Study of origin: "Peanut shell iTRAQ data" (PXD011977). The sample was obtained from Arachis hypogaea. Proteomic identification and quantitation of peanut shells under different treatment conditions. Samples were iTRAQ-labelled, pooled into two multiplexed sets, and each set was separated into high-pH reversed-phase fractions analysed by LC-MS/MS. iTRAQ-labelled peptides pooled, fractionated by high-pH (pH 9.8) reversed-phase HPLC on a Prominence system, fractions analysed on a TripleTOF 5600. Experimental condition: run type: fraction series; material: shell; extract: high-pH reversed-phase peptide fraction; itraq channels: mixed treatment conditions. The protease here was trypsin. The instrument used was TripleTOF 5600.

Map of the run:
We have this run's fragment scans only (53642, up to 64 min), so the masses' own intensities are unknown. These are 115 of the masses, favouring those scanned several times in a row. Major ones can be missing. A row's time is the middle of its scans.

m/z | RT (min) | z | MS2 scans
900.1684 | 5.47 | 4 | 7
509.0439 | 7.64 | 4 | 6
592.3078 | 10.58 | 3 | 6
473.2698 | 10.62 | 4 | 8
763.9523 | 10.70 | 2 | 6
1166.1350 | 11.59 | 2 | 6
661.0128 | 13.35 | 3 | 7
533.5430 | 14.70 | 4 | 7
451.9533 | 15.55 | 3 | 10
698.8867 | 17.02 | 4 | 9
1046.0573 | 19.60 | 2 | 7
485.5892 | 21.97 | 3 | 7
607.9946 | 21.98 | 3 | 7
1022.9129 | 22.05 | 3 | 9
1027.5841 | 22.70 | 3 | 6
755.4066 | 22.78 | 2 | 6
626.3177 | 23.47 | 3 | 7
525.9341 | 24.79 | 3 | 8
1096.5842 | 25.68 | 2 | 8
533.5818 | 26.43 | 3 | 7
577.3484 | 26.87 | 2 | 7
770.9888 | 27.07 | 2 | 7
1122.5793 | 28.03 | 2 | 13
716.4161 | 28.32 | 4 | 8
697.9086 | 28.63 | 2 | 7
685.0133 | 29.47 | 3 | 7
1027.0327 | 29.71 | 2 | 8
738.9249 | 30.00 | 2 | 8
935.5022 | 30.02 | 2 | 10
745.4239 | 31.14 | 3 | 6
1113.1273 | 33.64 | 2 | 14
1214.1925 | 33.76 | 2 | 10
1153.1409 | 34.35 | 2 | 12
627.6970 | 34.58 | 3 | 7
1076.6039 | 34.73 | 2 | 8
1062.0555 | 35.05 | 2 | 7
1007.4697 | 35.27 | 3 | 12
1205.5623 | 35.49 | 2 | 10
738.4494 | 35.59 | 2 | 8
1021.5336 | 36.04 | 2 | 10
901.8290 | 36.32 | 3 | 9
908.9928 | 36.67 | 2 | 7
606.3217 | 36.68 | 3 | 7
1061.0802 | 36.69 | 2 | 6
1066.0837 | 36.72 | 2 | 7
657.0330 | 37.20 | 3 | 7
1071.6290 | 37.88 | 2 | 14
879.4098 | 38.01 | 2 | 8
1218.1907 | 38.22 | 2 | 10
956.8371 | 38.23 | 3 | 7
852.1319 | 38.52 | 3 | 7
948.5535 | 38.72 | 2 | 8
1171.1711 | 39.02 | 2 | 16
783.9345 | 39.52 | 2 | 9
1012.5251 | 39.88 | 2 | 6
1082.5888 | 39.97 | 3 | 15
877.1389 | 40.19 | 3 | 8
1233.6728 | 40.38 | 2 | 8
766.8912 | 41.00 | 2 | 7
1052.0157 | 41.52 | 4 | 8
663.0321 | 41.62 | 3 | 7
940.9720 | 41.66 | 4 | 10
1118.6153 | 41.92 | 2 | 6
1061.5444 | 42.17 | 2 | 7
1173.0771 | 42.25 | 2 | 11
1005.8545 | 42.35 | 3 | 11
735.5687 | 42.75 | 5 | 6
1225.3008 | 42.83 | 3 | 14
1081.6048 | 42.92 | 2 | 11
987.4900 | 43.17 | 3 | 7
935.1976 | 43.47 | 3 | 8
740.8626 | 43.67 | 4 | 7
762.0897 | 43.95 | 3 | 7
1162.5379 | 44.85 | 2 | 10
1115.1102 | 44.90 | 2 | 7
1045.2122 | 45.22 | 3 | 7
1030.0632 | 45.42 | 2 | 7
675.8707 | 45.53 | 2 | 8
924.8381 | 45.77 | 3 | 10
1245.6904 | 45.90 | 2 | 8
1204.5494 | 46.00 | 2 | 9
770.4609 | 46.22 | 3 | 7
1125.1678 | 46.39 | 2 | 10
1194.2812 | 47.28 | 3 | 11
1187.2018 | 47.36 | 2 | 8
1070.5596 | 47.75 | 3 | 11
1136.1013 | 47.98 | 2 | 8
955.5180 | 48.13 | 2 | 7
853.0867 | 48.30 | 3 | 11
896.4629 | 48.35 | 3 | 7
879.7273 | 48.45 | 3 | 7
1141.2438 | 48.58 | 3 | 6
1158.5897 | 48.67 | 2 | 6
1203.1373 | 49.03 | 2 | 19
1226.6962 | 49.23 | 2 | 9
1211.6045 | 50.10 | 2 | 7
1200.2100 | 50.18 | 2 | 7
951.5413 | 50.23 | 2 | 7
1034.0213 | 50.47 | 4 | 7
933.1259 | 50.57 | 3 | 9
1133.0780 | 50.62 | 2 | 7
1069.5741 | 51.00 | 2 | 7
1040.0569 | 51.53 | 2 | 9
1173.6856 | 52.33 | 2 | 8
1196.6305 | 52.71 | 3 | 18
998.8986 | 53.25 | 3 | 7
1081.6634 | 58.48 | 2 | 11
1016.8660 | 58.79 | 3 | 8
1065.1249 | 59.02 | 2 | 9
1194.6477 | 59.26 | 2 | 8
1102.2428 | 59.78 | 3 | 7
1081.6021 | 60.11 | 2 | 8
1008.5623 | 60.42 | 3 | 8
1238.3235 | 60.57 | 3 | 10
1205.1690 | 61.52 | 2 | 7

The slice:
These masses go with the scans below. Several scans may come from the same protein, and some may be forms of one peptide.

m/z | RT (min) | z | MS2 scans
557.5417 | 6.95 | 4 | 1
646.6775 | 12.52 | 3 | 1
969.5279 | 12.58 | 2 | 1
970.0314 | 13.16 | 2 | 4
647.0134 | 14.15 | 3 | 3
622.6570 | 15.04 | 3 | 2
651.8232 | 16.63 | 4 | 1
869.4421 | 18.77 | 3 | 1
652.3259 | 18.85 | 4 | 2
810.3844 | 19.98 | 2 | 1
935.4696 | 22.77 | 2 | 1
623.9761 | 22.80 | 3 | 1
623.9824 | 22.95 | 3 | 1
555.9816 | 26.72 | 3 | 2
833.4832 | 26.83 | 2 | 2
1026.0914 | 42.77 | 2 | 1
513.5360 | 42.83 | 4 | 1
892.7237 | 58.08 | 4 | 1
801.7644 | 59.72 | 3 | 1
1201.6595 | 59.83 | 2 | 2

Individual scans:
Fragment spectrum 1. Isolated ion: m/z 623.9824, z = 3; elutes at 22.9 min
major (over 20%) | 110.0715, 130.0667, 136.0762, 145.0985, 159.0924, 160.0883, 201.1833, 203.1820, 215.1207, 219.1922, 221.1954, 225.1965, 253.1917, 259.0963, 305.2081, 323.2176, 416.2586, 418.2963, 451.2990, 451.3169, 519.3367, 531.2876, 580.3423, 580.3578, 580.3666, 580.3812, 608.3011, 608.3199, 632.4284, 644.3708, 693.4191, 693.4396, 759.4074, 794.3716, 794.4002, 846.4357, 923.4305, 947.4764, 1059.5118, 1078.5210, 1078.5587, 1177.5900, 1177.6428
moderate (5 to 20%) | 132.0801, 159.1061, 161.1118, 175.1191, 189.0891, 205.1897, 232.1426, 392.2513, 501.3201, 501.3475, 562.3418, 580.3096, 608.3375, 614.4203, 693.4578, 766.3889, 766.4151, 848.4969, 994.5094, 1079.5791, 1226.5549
Peptide: (itraq8)-SSEWETSDIDAIGR
Confidence: confident, 99%
Protein: Xyloglucan endotransglucosylase/hydrolase (Ahy_B03g061788, A0A444ZRX9)
Identified fragments:
  159.0924 immonium W
  175.1191 y1
  232.1426 y2
  392.2513 b1
  416.2586 y4
  531.2876 y5
  608.3199 b3
  644.3708 y6
  759.4074 y7
  794.4002 b4
  846.4357 y8
  923.4305 b5
  947.4764 y9
  1059.5118 y10-NH3
  1226.5549 b8

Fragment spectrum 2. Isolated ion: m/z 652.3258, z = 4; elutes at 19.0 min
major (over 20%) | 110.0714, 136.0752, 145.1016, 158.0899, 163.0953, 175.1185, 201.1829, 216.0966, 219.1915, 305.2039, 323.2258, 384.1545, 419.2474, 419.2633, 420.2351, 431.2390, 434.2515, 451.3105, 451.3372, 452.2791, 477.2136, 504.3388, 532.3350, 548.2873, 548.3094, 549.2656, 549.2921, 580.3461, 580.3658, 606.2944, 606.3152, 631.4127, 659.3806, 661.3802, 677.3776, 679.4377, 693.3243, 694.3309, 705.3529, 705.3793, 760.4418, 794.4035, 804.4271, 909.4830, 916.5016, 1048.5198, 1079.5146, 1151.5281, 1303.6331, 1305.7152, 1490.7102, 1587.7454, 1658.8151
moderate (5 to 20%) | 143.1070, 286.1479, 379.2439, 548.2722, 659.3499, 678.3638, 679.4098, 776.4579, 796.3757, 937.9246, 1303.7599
Peptide: (itraq8)-NIVTSEAPTTDNEDLEELRR
Confidence: probable, 90%
Protein: Ubiquitin-like modifier-activating enzyme 5 (Ahy_B09g094609, A0A444XBY6)
Identified fragments:
  158.0899 y1-NH3
  175.1185 y1
  419.2633 b1
  504.3388 a2
  532.3350 b2
  631.4127 b3
  937.9246 y16^2
  1490.7102 y12
  1587.7454 y13
  1658.8151 y14

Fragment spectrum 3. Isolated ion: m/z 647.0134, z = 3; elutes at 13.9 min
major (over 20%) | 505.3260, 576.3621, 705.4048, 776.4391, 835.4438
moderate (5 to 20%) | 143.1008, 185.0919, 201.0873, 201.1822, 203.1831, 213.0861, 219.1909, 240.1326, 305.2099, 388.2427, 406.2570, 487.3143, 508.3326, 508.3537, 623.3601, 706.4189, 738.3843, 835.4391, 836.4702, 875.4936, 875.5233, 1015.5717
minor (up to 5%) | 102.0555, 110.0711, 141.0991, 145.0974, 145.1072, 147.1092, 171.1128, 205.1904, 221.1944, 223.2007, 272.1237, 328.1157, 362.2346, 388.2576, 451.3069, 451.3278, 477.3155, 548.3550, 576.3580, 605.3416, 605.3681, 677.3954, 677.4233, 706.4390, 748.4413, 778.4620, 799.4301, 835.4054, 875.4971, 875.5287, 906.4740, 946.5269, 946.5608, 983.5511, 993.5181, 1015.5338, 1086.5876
Peptide: (itraq8)-TVAEAVASAPDN(deam)GK(itraq8)
Confidence: confident, 99%
Protein: Pectinesterase (Ahy_A05g025042, A0A445D7V0)
Identified fragments:
  102.0555 immonium E
  171.1128 internal VA
  185.0919 internal PD-CO
  201.0873 internal AE
  213.0861 internal PD
  272.1237 internal AEA
  305.2099 whole tag
  406.2570 b1
  451.3069 y1
  487.3143 b2-H2O
  505.3260 b2
  508.3326 y2
  576.3621 b3
  623.3601 y3
  705.4048 b4
  738.3843 y4
  748.4413 a5
  776.4391 b5
  835.4438 y5
  875.5233 b6
  906.4740 y6
  946.5608 b7
  993.5181 y7
  1015.5717 b8-H2O
  1086.5876 b9-H2O

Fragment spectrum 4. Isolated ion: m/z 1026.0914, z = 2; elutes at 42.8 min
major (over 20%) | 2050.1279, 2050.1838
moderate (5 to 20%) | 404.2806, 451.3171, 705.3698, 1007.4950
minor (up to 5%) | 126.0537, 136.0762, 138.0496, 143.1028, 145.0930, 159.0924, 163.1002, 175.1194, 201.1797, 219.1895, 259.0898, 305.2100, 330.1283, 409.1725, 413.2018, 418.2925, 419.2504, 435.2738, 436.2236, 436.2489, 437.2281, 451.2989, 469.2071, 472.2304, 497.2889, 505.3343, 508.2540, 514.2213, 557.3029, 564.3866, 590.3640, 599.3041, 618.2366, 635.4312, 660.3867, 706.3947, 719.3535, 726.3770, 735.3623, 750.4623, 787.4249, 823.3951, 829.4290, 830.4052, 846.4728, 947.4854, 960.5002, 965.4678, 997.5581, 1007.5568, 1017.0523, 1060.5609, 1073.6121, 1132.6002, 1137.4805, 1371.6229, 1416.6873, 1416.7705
Peptide: (itraq8)-VWDQNLLQDALK(itraq8)
Confidence: probable, 90%
Protein: Uncharacterized protein (Ahy_A08g039110, A0A445BV90)
Identified fragments:
  159.0924 immonium W
  305.2100 whole tag
  404.2806 b1
  451.3171 y1
  590.3640 b2
  635.4312 y3
  750.4623 y4
  947.4854 b5
  1060.5609 b6
  1416.7705 b9

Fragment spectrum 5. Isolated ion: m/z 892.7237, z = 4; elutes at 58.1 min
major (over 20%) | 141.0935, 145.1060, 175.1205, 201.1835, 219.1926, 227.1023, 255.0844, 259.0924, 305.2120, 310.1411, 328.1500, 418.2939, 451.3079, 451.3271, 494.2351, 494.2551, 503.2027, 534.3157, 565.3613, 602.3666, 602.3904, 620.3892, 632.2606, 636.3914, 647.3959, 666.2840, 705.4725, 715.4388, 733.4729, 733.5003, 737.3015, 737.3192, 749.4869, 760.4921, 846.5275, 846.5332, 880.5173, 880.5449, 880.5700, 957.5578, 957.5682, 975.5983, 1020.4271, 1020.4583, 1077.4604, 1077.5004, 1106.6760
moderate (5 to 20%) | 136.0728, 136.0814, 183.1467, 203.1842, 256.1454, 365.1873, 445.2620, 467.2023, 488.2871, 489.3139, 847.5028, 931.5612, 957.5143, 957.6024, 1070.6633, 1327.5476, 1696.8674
Peptide: (itraq8)-ITTLFPEFEEQGLDDPETILEPLANK(itraq8)
Confidence: probable, 90%
Protein: E3 UFM1-protein ligase 1 homolog (Ahy_B03g068445, A0A445A9Q6)
Identified fragments:
  305.2120 whole tag
  310.1411 internal PET-H2O
  328.1500 internal PET
  418.2939 b1
  451.3271 y1
  488.2871 y6^2
  565.3613 y2
  602.3904 b3-H2O
  620.3892 b3
  636.3914 y3
  733.4729 b4
  749.4869 y4
  846.5332 y5
  880.5449 b5
  957.5682 y6-H2O
  1070.6633 y7-H2O
  1696.8674 b12
Probably co-isolated: (itraq8)-GTAILNTIFDSYGPWAGDMSTR (3+, m/z 893.11): y4 494.2351, b3 534.3157, b4 647.3959, y6 666.2840, y7 737.3192, y9 1020.4583

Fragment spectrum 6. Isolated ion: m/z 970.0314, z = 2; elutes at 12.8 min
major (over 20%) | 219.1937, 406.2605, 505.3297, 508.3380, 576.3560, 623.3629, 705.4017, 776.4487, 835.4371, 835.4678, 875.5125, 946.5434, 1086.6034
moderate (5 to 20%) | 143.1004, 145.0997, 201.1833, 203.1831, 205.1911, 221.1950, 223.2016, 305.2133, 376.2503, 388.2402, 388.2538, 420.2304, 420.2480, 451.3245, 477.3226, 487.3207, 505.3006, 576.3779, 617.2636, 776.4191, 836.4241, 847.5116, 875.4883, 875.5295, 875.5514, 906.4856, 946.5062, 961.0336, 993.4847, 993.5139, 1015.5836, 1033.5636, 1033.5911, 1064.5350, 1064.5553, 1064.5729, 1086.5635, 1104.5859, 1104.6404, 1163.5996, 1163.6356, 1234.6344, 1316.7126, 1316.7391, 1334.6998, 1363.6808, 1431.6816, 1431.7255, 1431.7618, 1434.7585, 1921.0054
The same neutral mass as scan 3, at another charge. Shared peaks include scan 3's b5, b6, b7, y2, y3, y5, y6 and y7.
Peptide: (itraq8)-TVAEAVASAPDN(deam)GK(itraq8)
Confidence: confident, 99%
Protein: Pectinesterase (Ahy_A05g025042, A0A445D7V0)
Identified fragments:
  305.2133 whole tag
  406.2605 b1
  451.3245 y1
  487.3207 b2-H2O
  505.3297 b2
  508.3380 y2
  576.3560 b3
  623.3629 y3
  705.4017 b4
  776.4487 b5
  835.4371 y5
  875.5125 b6
  906.4856 y6
  946.5434 b7
  961.0336 prec-H2O^2
  993.5139 y7
  1015.5836 b8-H2O
  1033.5911 b8
  1064.5553 y8
  1086.6034 b9-H2O
  1104.6404 b9
  1163.6356 y9
  1234.6344 y10
  1316.7126 b11
  1363.6808 y11
  1431.7255 b12
  1434.7585 y12

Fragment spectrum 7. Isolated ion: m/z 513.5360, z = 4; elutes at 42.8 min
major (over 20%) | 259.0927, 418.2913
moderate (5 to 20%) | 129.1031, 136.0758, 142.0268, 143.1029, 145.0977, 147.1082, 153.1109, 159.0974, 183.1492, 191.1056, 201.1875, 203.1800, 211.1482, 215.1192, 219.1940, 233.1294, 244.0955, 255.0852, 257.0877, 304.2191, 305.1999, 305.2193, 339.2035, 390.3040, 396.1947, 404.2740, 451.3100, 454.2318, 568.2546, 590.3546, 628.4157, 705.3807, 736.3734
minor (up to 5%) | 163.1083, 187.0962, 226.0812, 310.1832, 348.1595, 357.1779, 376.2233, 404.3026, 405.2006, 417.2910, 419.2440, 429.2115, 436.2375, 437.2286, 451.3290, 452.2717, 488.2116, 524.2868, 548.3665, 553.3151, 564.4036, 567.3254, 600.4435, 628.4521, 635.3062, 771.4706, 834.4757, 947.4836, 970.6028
The same neutral mass as scan 4, at another charge and at about the same time. Recurring here: that scan's b1, b2, b5 and y1.
Peptide: (itraq8)-VWDQNLLQDALK(itraq8)
Confidence: probable, 90%
Protein: Uncharacterized protein (Ahy_A08g039110, A0A445BV90)
Identified fragments:
  404.2740 b1
  451.3100 y1
  564.4036 y2
  590.3546 b2
  705.3807 b3
  947.4836 b5

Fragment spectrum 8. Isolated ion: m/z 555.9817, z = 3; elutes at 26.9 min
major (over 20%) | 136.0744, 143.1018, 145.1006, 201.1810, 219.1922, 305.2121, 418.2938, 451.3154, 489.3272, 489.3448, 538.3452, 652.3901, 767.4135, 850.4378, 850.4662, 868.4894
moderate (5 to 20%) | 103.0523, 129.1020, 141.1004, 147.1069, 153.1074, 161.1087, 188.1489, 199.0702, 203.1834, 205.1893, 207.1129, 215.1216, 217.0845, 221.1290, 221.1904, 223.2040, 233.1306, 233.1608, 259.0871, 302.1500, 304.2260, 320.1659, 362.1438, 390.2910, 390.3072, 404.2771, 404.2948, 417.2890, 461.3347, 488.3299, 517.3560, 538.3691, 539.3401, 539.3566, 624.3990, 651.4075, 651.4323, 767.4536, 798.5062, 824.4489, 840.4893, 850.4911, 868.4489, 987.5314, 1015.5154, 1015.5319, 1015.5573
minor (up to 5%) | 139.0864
Peptide: (itraq8)-LAYDTFISK(itraq8)
Confidence: confident, 99%
Protein: Glucosamine/galactosamine-6-phosphate isomerase domain-containing protein (Ahy_A07g034189, A0A445CB67)
Identified fragments:
  136.0744 immonium Y
  305.2121 whole tag
  390.2910 a1
  418.2938 b1
  451.3154 y1
  461.3347 a2
  489.3272 b2
  538.3452 y2
  624.3990 a3
  651.4323 y3
  652.3901 b3
  767.4135 b4
  798.5062 y4
  850.4662 b5-H2O
  987.5314 a6
  1015.5319 b6

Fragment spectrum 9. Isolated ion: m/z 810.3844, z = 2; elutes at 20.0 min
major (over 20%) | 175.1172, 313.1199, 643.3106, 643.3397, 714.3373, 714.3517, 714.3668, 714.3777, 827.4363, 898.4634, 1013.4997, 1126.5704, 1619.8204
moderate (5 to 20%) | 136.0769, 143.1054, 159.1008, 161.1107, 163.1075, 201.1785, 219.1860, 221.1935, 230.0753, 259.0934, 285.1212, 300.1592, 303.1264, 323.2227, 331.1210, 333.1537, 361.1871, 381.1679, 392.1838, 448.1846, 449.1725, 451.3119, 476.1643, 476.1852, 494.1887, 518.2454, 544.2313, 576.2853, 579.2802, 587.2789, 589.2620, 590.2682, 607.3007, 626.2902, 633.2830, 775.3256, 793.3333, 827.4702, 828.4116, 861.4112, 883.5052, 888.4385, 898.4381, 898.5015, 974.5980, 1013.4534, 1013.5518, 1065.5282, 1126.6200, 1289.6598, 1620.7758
Peptide: DGGTYIDAIAPGGAADR
Confidence: confident, 99%
Protein: PDZ domain-containing protein (Ahy_B03g063395, A0A444ZX67)
Identified fragments:
  136.0769 immonium Y
  175.1172 y1
  230.0753 b3
  303.1264 a4
  313.1199 b4-H2O
  331.1210 b4
  361.1871 y3
  476.1852 b5-H2O
  494.1887 b5
  589.2620 b6-H2O
  626.2902 y7-NH3
  643.3106 y7
  714.3517 y8
  775.3256 b8-H2O
  793.3333 b8
  827.4363 y9
  898.4634 y10
  1013.4997 y11
  1126.5704 y12
  1289.6598 y13

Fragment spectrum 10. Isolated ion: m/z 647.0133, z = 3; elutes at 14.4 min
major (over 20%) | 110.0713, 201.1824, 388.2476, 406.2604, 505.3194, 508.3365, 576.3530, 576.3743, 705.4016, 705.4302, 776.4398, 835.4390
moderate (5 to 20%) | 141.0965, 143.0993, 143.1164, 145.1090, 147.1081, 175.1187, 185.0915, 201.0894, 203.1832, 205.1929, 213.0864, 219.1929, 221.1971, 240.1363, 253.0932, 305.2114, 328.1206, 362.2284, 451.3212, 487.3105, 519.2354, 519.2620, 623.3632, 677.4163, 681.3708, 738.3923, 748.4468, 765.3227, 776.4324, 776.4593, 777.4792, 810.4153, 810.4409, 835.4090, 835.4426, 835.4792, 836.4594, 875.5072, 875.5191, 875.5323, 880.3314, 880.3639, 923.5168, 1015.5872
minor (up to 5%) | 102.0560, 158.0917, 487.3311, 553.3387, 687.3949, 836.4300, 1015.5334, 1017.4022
Same precursor as scan 3. The peaks in common include scan 3's b3, b4, b5, b6, y2, y3, y4 and y5.
Peptide: (itraq8)-TVAEAVASAPDN(deam)GK(itraq8)
Confidence: confident, 99%
Protein: Pectinesterase (Ahy_A05g025042, A0A445D7V0)
Identified fragments:
  102.0560 immonium E
  185.0915 internal PD-CO
  213.0864 internal PD
  305.2114 whole tag
  406.2604 b1
  451.3212 y1
  487.3105 b2-H2O
  505.3194 b2
  508.3365 y2
  576.3743 b3
  623.3632 y3
  687.3949 b4-H2O
  705.4016 b4
  738.3923 y4
  748.4468 a5
  776.4398 b5
  835.4426 y5
  875.5191 b6
  1015.5872 b8-H2O

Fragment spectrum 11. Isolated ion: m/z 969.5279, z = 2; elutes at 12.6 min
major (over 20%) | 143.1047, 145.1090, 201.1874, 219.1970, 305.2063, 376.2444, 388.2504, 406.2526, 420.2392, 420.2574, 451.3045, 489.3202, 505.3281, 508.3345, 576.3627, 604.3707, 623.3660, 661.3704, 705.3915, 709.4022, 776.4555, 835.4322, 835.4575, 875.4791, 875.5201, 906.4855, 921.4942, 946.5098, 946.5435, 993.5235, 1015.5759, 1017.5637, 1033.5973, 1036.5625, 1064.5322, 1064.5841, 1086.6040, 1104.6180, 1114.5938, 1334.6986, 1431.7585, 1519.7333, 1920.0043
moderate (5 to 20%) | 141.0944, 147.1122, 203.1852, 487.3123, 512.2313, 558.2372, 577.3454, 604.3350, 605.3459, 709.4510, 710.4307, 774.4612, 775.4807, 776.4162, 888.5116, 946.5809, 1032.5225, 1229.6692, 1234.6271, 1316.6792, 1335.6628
Against scan 10, the neutral mass is about 0.98 Da lighter. Recurring here: that scan's b1, b2, b3, b5, b6 and y2.
Peptide: (itraq8)-TVAEAVASAPDNGK(itraq8)
Confidence: confident, 99%
Protein: Pectinesterase (Ahy_A05g025042, A0A445D7V0)
Identified fragments:
  406.2526 b1
  487.3123 b2-H2O
  505.3281 b2
  508.3345 y2
  576.3627 b3
  604.3707 y3-H2O
  605.3459 y3-NH3
  776.4555 b5
  875.5201 b6
  946.5435 b7
  1015.5759 b8-H2O
  1033.5973 b8
  1086.6040 b9-H2O
  1104.6180 b9
  1316.6792 b11

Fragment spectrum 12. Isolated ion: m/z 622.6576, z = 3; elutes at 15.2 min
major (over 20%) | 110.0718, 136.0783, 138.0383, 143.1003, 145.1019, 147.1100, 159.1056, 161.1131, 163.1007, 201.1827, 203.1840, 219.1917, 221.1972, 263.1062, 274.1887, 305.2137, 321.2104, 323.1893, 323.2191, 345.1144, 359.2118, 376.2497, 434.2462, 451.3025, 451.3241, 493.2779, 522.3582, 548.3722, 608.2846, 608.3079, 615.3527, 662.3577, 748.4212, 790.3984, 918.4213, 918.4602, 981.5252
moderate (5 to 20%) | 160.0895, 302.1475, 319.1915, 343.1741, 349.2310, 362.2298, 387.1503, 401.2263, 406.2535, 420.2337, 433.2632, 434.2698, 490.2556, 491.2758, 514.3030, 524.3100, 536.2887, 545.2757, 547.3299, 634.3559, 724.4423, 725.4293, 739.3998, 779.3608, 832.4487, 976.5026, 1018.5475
Peptide: (itraq8)-EISNTVSSETLPER
Confidence: probable, 90%
Protein: C3H1-type domain-containing protein (Ahy_B08g090234, A0A444XZS1)
Identified fragments:
  305.2137 whole tag
  514.3030 y4
  608.3079 y11-NH3^2
  615.3527 y5
  748.4212 b4
  832.4487 b5-NH3
  918.4602 y8
  1018.5475 b7-NH3

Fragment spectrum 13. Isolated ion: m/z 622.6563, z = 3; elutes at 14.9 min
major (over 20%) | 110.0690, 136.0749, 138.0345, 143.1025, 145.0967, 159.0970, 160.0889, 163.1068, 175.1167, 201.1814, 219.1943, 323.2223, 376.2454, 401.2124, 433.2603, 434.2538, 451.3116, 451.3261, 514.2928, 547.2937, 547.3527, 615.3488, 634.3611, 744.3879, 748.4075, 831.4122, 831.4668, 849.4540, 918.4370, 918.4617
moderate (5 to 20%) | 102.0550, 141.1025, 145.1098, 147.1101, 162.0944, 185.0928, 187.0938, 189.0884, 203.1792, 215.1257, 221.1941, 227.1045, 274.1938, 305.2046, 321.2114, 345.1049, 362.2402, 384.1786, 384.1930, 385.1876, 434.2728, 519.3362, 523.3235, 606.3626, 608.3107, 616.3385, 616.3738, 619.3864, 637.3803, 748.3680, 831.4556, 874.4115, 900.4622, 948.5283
Same precursor as scan 12 and at about the same time. Shared peaks include scan 12's b4, y4, y5 and y8.
Peptide: (itraq8)-EISNTVSSETLPER
Confidence: confident, 99%
Protein: C3H1-type domain-containing protein (Ahy_B08g090234, A0A444XZS1)
Identified fragments:
  102.0550 immonium E
  175.1167 y1
  384.1930 y3-NH3
  401.2124 y3
  434.2538 b1
  514.2928 y4
  519.3362 a2
  606.3626 a3
  615.3488 y5
  634.3611 b3
  744.3879 y6
  748.4075 b4
  831.4122 y7
  831.4556 b5-H2O
  849.4540 b5
  918.4617 y8
  948.5283 b6

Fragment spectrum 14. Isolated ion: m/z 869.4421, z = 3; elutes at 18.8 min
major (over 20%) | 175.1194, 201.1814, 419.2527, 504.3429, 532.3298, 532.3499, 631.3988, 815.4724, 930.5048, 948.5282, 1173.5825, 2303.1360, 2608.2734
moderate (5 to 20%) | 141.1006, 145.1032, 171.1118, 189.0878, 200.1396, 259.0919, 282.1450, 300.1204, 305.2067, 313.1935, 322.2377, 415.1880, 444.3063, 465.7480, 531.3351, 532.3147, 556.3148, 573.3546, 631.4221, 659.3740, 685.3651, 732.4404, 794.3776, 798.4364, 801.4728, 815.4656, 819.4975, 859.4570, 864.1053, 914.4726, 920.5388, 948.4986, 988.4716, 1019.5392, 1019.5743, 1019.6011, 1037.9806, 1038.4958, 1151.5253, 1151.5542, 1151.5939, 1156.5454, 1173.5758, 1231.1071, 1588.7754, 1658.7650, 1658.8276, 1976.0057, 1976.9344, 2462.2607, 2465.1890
Same neutral mass as scan 2, in a different charge state and at about the same time. The peaks in common include that scan's b1, b2, b3, y1 and y14.
Peptide: (itraq8)-NIVTSEAPTTDNEDLEELRR
Confidence: confident, 99%
Protein: Ubiquitin-like modifier-activating enzyme 5 (Ahy_B09g094609, A0A444XBY6)
Identified fragments:
  175.1194 y1
  189.0878 internal TS
  259.0919 internal EE
  419.2527 b1
  444.3063 y3
  465.7480 y7^2
  504.3429 a2
  532.3298 b2
  556.3148 y4-NH3
  573.3546 y4
  631.3988 b3
  685.3651 y5-NH3
  794.3776 y13^2
  798.4364 y6-NH3
  801.4728 b5-H2O
  815.4724 y6
  819.4975 b5
  920.5388 a6
  930.5048 y7
  948.5282 b6
  988.4716 y17^2
  1019.5743 b7
  1037.9806 y18^2
  1156.5454 y9-NH3
  1173.5825 y9
  1658.8276 y14

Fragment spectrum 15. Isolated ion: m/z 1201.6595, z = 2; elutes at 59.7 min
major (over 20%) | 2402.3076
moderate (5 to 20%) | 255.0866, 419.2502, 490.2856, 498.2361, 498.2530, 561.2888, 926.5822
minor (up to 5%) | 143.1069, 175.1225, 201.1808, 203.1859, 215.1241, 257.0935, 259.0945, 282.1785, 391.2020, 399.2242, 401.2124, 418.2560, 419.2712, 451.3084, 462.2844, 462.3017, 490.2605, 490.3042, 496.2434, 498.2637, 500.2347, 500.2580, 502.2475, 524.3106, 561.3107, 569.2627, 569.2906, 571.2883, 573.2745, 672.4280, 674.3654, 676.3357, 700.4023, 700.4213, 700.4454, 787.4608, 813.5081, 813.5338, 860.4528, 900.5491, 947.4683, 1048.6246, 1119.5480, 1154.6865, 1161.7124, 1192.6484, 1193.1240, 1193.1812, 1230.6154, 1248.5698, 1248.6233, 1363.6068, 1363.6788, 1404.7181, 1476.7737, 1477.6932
Peptide: (itraq8)-NAPILILDEATSALDAVSER
Confidence: confident, 99%
Protein: ABC transporter B family member (Ahy_B05g074090, A0A444YY86)
Identified fragments:
  282.1785 internal API
  419.2502 b1
  462.3017 a2
  490.2605 y4
  490.2856 b2
  561.2888 y5
  672.4280 a4
  676.3357 y6
  700.4213 b4
  813.5081 b5
  860.4528 y8
  926.5822 b6
  947.4683 y9
  1119.5480 y11
  1154.6865 b8
  1192.6484 prec-H2O^2
  1193.1240 prec-NH3^2
  1230.6154 y12-H2O
  1248.6233 y12
  1363.6068 y13

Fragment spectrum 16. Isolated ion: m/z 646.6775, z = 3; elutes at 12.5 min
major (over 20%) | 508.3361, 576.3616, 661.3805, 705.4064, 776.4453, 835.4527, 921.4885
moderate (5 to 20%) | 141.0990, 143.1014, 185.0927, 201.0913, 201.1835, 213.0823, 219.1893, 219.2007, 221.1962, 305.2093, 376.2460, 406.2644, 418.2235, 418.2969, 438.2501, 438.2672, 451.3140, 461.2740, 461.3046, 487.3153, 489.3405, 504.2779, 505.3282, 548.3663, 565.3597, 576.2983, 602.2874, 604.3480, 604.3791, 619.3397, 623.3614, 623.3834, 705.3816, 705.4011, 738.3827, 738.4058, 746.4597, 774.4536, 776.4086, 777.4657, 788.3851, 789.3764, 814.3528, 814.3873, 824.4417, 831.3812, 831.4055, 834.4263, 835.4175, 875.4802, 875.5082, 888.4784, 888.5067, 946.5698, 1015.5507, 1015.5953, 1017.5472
Same neutral mass as scan 11, in a different charge state and at about the same time. Shared peaks include that scan's b2, b3, b5, b6 and y2.
Peptide: (itraq8)-TVAEAVASAPDNGK(itraq8)
Confidence: confident, 99%
Protein: Pectinesterase (Ahy_A05g025042, A0A445D7V0)
Identified fragments:
  305.2093 whole tag
  406.2644 b1
  451.3140 y1
  487.3153 b2-H2O
  505.3282 b2
  508.3361 y2
  548.3663 a3
  576.3616 b3
  705.4064 b4
  776.4453 b5
  875.5082 b6
  888.4784 y6-NH3
  946.5698 b7

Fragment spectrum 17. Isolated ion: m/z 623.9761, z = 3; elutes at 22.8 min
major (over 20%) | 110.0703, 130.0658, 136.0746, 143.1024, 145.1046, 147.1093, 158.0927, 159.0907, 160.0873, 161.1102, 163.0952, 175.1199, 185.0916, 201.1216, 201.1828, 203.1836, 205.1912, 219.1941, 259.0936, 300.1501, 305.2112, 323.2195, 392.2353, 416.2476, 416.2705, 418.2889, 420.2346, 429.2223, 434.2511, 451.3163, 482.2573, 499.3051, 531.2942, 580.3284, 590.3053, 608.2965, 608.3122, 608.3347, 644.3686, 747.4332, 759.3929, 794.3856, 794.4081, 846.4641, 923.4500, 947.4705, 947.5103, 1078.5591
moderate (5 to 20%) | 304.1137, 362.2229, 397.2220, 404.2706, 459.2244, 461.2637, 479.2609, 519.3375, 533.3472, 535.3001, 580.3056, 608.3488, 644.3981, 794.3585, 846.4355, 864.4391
Same precursor as scan 1 and at about the same time. Recurring here: scan 1's b4, b5, y1, y5, y6, y7, y8 and y9.
Peptide: (itraq8)-SSEWETSDIDAIGR
Confidence: confident, 99%
Protein: Xyloglucan endotransglucosylase/hydrolase (Ahy_B03g061788, A0A444ZRX9)
Identified fragments:
  158.0927 y1-NH3
  159.0907 immonium W
  175.1199 y1
  304.1137 internal TSD
  461.2637 b2-H2O
  531.2942 y5
  580.3284 a3
  590.3053 b3-H2O
  608.3122 b3
  644.3686 y6
  759.3929 y7
  794.4081 b4
  846.4355 y8
  923.4500 b5
  947.4705 y9

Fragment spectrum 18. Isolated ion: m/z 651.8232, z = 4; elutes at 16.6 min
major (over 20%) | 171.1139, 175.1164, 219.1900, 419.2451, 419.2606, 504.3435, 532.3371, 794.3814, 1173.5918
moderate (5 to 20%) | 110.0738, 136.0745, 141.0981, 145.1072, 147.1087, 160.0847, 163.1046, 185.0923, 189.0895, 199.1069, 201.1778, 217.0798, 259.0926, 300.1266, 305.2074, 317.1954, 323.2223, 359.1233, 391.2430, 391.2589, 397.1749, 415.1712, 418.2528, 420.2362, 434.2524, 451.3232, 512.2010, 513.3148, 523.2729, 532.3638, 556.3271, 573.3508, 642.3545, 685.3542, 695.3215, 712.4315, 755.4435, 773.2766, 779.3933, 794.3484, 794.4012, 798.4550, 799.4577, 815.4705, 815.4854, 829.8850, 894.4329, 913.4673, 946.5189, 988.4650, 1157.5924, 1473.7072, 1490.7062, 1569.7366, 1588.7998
Peptide: (itraq8)-NIPTSEAPTTDNEDLEELRR
Confidence: confident, 99%
Protein: a variant or close relative of Ubiquitin-like modifier-activating enzyme 5 (Ahy_B09g094609, A0A444XBY6)
Identified fragments:
  171.1139 internal PT-CO
  175.1164 y1
  199.1069 internal PT
  217.0798 internal SE
  259.0926 internal EE
  391.2589 a1
  419.2606 b1
  504.3435 a2
  532.3371 b2
  556.3271 y4-NH3
  573.3508 y4
  685.3542 y5-NH3
  695.3215 y11^2
  712.4315 b4-H2O
  794.3814 y13^2
  798.4550 y6-NH3
  799.4577 b5-H2O
  815.4705 y6
  894.4329 y15^2
  913.4673 y7-NH3
  946.5189 b6
  988.4650 y17^2
  1173.5918 y9
  1473.7072 y12-NH3
  1490.7062 y12
  1569.7366 y13-H2O

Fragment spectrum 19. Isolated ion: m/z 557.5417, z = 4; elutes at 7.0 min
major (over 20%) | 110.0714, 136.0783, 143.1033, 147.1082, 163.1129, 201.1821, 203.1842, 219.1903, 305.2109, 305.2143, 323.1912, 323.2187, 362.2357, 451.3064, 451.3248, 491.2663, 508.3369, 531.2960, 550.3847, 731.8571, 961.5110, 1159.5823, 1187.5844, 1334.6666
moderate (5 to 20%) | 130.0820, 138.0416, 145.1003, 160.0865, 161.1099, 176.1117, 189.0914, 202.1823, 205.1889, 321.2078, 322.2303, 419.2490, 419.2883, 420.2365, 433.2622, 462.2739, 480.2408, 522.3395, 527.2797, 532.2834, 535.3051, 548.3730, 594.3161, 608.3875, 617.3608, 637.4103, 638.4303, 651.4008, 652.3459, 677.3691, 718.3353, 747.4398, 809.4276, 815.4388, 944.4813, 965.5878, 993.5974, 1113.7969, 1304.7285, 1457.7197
Peptide: (itraq8)-GEAERNPEFQQSVK(itraq8)
Confidence: confident, 99%
Protein: Tim44-like domain-containing protein (Ahy_B06g081732, A0A444YLR5)
Identified fragments:
  305.2109 whole tag
  362.2357 b1
  451.3248 y1
  550.3847 y2
  637.4103 y3
  731.8571 b10^2
  944.4813 b6-NH3
  961.5110 b6
  1187.5844 b8
  1334.6666 b9

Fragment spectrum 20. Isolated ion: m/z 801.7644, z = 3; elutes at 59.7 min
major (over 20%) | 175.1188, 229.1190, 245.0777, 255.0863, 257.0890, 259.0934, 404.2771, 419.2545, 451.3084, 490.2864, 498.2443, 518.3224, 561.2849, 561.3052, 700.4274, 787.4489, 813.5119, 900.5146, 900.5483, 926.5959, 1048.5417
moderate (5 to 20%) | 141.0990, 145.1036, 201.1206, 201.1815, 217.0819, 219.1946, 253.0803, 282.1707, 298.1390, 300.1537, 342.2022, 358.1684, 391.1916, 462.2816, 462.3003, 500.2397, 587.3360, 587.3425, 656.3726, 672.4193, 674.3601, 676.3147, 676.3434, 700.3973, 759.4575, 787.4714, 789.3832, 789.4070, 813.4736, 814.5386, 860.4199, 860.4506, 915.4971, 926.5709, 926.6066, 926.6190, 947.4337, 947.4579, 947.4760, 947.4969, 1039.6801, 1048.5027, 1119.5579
Peptide: (itraq8)-NAPILILDEATSALDAVSER at M+1
Confidence: confident, 99%
Protein: ABC transporter B family member (Ahy_B05g074090, A0A444YY86)
Identified fragments:
  175.1188 y1
  217.0819 internal SE
  229.1190 internal LD
  245.0777 internal DE
  300.1537 internal ALD
  342.2022 internal ILD
  391.1916 y3
  419.2545 b1
  462.3003 a2
  490.2864 b2
  561.3052 y5
  587.3425 b3
  676.3147 y6
  700.4274 b4
  789.4070 y7
  813.5119 b5
  860.4506 y8
  926.5959 b6
  947.4760 y9
  1039.6801 b7
  1119.5579 y11

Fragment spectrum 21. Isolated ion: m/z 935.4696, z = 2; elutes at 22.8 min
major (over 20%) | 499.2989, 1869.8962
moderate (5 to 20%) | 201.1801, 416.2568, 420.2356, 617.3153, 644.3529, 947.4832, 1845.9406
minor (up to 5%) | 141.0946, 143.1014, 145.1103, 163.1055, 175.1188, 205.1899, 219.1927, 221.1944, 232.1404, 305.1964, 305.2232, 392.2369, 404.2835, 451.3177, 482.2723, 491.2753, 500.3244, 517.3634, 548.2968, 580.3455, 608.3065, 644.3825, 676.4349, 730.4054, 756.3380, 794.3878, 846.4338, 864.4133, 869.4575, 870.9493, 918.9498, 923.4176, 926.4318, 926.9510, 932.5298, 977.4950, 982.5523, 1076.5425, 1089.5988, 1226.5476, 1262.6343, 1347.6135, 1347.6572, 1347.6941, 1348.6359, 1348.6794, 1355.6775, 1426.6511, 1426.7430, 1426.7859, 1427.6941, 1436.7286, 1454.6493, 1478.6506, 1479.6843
The same neutral mass as scan 1, in a different charge state and at about the same time. The peaks in common include scan 1's b4, b8, y1, y2, y4, y6, y8 and y9.
Peptide: (itraq8)-SSEWETSDIDAIGR
Confidence: confident, 99%
Protein: Xyloglucan endotransglucosylase/hydrolase (Ahy_B03g061788, A0A444ZRX9)
Identified fragments:
  175.1188 y1
  232.1404 y2
  392.2369 b1
  416.2568 y4
  644.3825 y6
  794.3878 b4
  846.4338 y8
  926.9510 prec-NH3^2
  947.4832 y9
  1076.5425 y10
  1226.5476 b8
  1454.6493 b10
  1478.6506 y13

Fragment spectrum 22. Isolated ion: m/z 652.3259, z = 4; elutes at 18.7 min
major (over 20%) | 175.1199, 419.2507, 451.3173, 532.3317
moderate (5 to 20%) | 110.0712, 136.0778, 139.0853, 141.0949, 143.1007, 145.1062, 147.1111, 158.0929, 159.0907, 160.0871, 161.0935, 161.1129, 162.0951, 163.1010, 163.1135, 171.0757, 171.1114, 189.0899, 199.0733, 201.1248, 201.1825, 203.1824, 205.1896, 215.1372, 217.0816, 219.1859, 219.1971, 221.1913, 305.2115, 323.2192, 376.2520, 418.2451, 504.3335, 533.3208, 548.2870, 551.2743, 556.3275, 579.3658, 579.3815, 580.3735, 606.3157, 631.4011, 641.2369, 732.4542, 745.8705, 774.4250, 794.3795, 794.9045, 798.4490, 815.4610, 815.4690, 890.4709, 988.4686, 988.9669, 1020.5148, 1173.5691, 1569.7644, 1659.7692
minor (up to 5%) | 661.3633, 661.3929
The same precursor as scan 2 and at about the same time. Shared peaks include scan 2's b2, b3 and y1.
Peptide: (itraq8)-NIVTSEAPTTDNEDLEELRR
Confidence: probable, 90%
Protein: Ubiquitin-like modifier-activating enzyme 5 (Ahy_B09g094609, A0A444XBY6)
Identified fragments:
  158.0929 y1-NH3
  175.1199 y1
  217.0816 internal SE
  305.2115 whole tag
  419.2507 b1
  504.3335 a2
  532.3317 b2
  556.3275 y4-NH3
  631.4011 b3
  732.4542 b4
  745.8705 y12^2
  794.3795 y13^2
  798.4490 y6-NH3
  815.4690 y6
  988.4686 y17^2
  988.9669 y17^2 isotope
  1173.5691 y9
  1569.7644 y13-H2O
  1659.7692 b13-NH3

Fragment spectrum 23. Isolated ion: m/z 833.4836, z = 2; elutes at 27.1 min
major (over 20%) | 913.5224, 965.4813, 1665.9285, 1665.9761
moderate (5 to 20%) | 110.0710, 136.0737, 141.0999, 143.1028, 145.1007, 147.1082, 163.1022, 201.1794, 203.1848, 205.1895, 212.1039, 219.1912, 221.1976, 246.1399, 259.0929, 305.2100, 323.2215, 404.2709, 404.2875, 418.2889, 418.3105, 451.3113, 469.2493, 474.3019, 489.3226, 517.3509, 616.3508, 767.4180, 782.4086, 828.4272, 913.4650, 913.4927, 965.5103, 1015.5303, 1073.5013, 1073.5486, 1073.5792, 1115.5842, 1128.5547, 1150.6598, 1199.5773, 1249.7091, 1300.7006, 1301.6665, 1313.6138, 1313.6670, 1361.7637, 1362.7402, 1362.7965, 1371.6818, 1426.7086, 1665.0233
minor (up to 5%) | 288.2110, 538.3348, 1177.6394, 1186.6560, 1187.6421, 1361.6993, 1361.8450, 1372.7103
Same neutral mass as scan 8, in a different charge state and at about the same time. The peaks in common include scan 8's b1, b2, b4, b6, y1 and y2.
Peptide: (itraq8)-LAYDTFISK(itraq8)
Confidence: probable, 90%
Protein: Glucosamine/galactosamine-6-phosphate isomerase domain-containing protein (Ahy_A07g034189, A0A445CB67)
Identified fragments:
  136.0737 immonium Y
  305.2100 whole tag
  418.2889 b1
  451.3113 y1
  489.3226 b2
  538.3348 y2
  767.4180 b4
  1015.5303 b6
  1177.6394 y7

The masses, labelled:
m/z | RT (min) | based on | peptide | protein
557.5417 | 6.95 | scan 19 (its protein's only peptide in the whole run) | (itraq8)-GEAERNPEFQQSVK(itraq8) | Tim44-like domain-containing protein (A0A444YLR5) (rests on one peptide)
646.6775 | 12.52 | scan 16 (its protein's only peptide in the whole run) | (itraq8)-TVAEAVASAPDNGK(itraq8) | Pectinesterase (A0A445D7V0) (rests on one peptide)
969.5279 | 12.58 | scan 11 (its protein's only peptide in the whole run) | (itraq8)-TVAEAVASAPDNGK(itraq8) | Pectinesterase (A0A445D7V0) (rests on one peptide)
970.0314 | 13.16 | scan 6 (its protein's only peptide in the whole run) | (itraq8)-TVAEAVASAPDN(deam)GK(itraq8) | Pectinesterase (A0A445D7V0) (rests on one peptide)
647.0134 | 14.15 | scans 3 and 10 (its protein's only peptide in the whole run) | (itraq8)-TVAEAVASAPDN(deam)GK(itraq8) | Pectinesterase (A0A445D7V0) (rests on one peptide)
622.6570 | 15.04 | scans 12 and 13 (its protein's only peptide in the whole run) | (itraq8)-EISNTVSSETLPER | C3H1-type domain-containing protein (A0A444XZS1) (rests on one peptide)
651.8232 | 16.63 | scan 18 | (itraq8)-NIPTSEAPTTDNEDLEELRR | a variant or close relative of Ubiquitin-like modifier-activating enzyme 5 (A0A444XBY6)
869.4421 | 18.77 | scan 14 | (itraq8)-NIVTSEAPTTDNEDLEELRR | Ubiquitin-like modifier-activating enzyme 5 (A0A444XBY6)
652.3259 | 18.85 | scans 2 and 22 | (itraq8)-NIVTSEAPTTDNEDLEELRR | Ubiquitin-like modifier-activating enzyme 5 (A0A444XBY6)
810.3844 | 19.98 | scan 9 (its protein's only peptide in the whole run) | DGGTYIDAIAPGGAADR | PDZ domain-containing protein (A0A444ZX67) (rests on one peptide)
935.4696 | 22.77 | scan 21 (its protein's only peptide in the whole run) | (itraq8)-SSEWETSDIDAIGR | Xyloglucan endotransglucosylase/hydrolase (A0A444ZRX9) (rests on one peptide)
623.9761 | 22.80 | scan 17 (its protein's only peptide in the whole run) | (itraq8)-SSEWETSDIDAIGR | Xyloglucan endotransglucosylase/hydrolase (A0A444ZRX9) (rests on one peptide)
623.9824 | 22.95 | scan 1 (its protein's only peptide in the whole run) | (itraq8)-SSEWETSDIDAIGR | Xyloglucan endotransglucosylase/hydrolase (A0A444ZRX9) (rests on one peptide)
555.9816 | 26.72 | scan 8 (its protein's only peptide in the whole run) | (itraq8)-LAYDTFISK(itraq8) | Glucosamine/galactosamine-6-phosphate isomerase domain-containing protein (A0A445CB67) (rests on one peptide)
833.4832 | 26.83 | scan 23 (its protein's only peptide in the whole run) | (itraq8)-LAYDTFISK(itraq8) | Glucosamine/galactosamine-6-phosphate isomerase domain-containing protein (A0A445CB67) (rests on one peptide)
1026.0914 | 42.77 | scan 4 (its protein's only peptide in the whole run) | (itraq8)-VWDQNLLQDALK(itraq8) | Uncharacterized protein (A0A445BV90) (rests on one peptide)
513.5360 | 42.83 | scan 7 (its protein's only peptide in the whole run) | (itraq8)-VWDQNLLQDALK(itraq8) | Uncharacterized protein (A0A445BV90) (rests on one peptide)
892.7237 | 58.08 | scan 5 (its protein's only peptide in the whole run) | (itraq8)-ITTLFPEFEEQGLDDPETILEPLANK(itraq8) | E3 UFM1-protein ligase 1 homolog (A0A445A9Q6) (rests on one peptide)
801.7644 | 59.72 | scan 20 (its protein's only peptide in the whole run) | (itraq8)-NAPILILDEATSALDAVSER at M+1 | ABC transporter B family member (A0A444YY86) (rests on one peptide)
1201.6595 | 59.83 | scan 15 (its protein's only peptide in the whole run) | (itraq8)-NAPILILDEATSALDAVSER | ABC transporter B family member (A0A444YY86) (rests on one peptide)

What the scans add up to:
- Scans 2, 14, 18 and 22: 2 peptides of Ubiquitin-like modifier-activating enzyme 5 (Ahy_B09g094609, A0A444XBY6) or of its close relatives.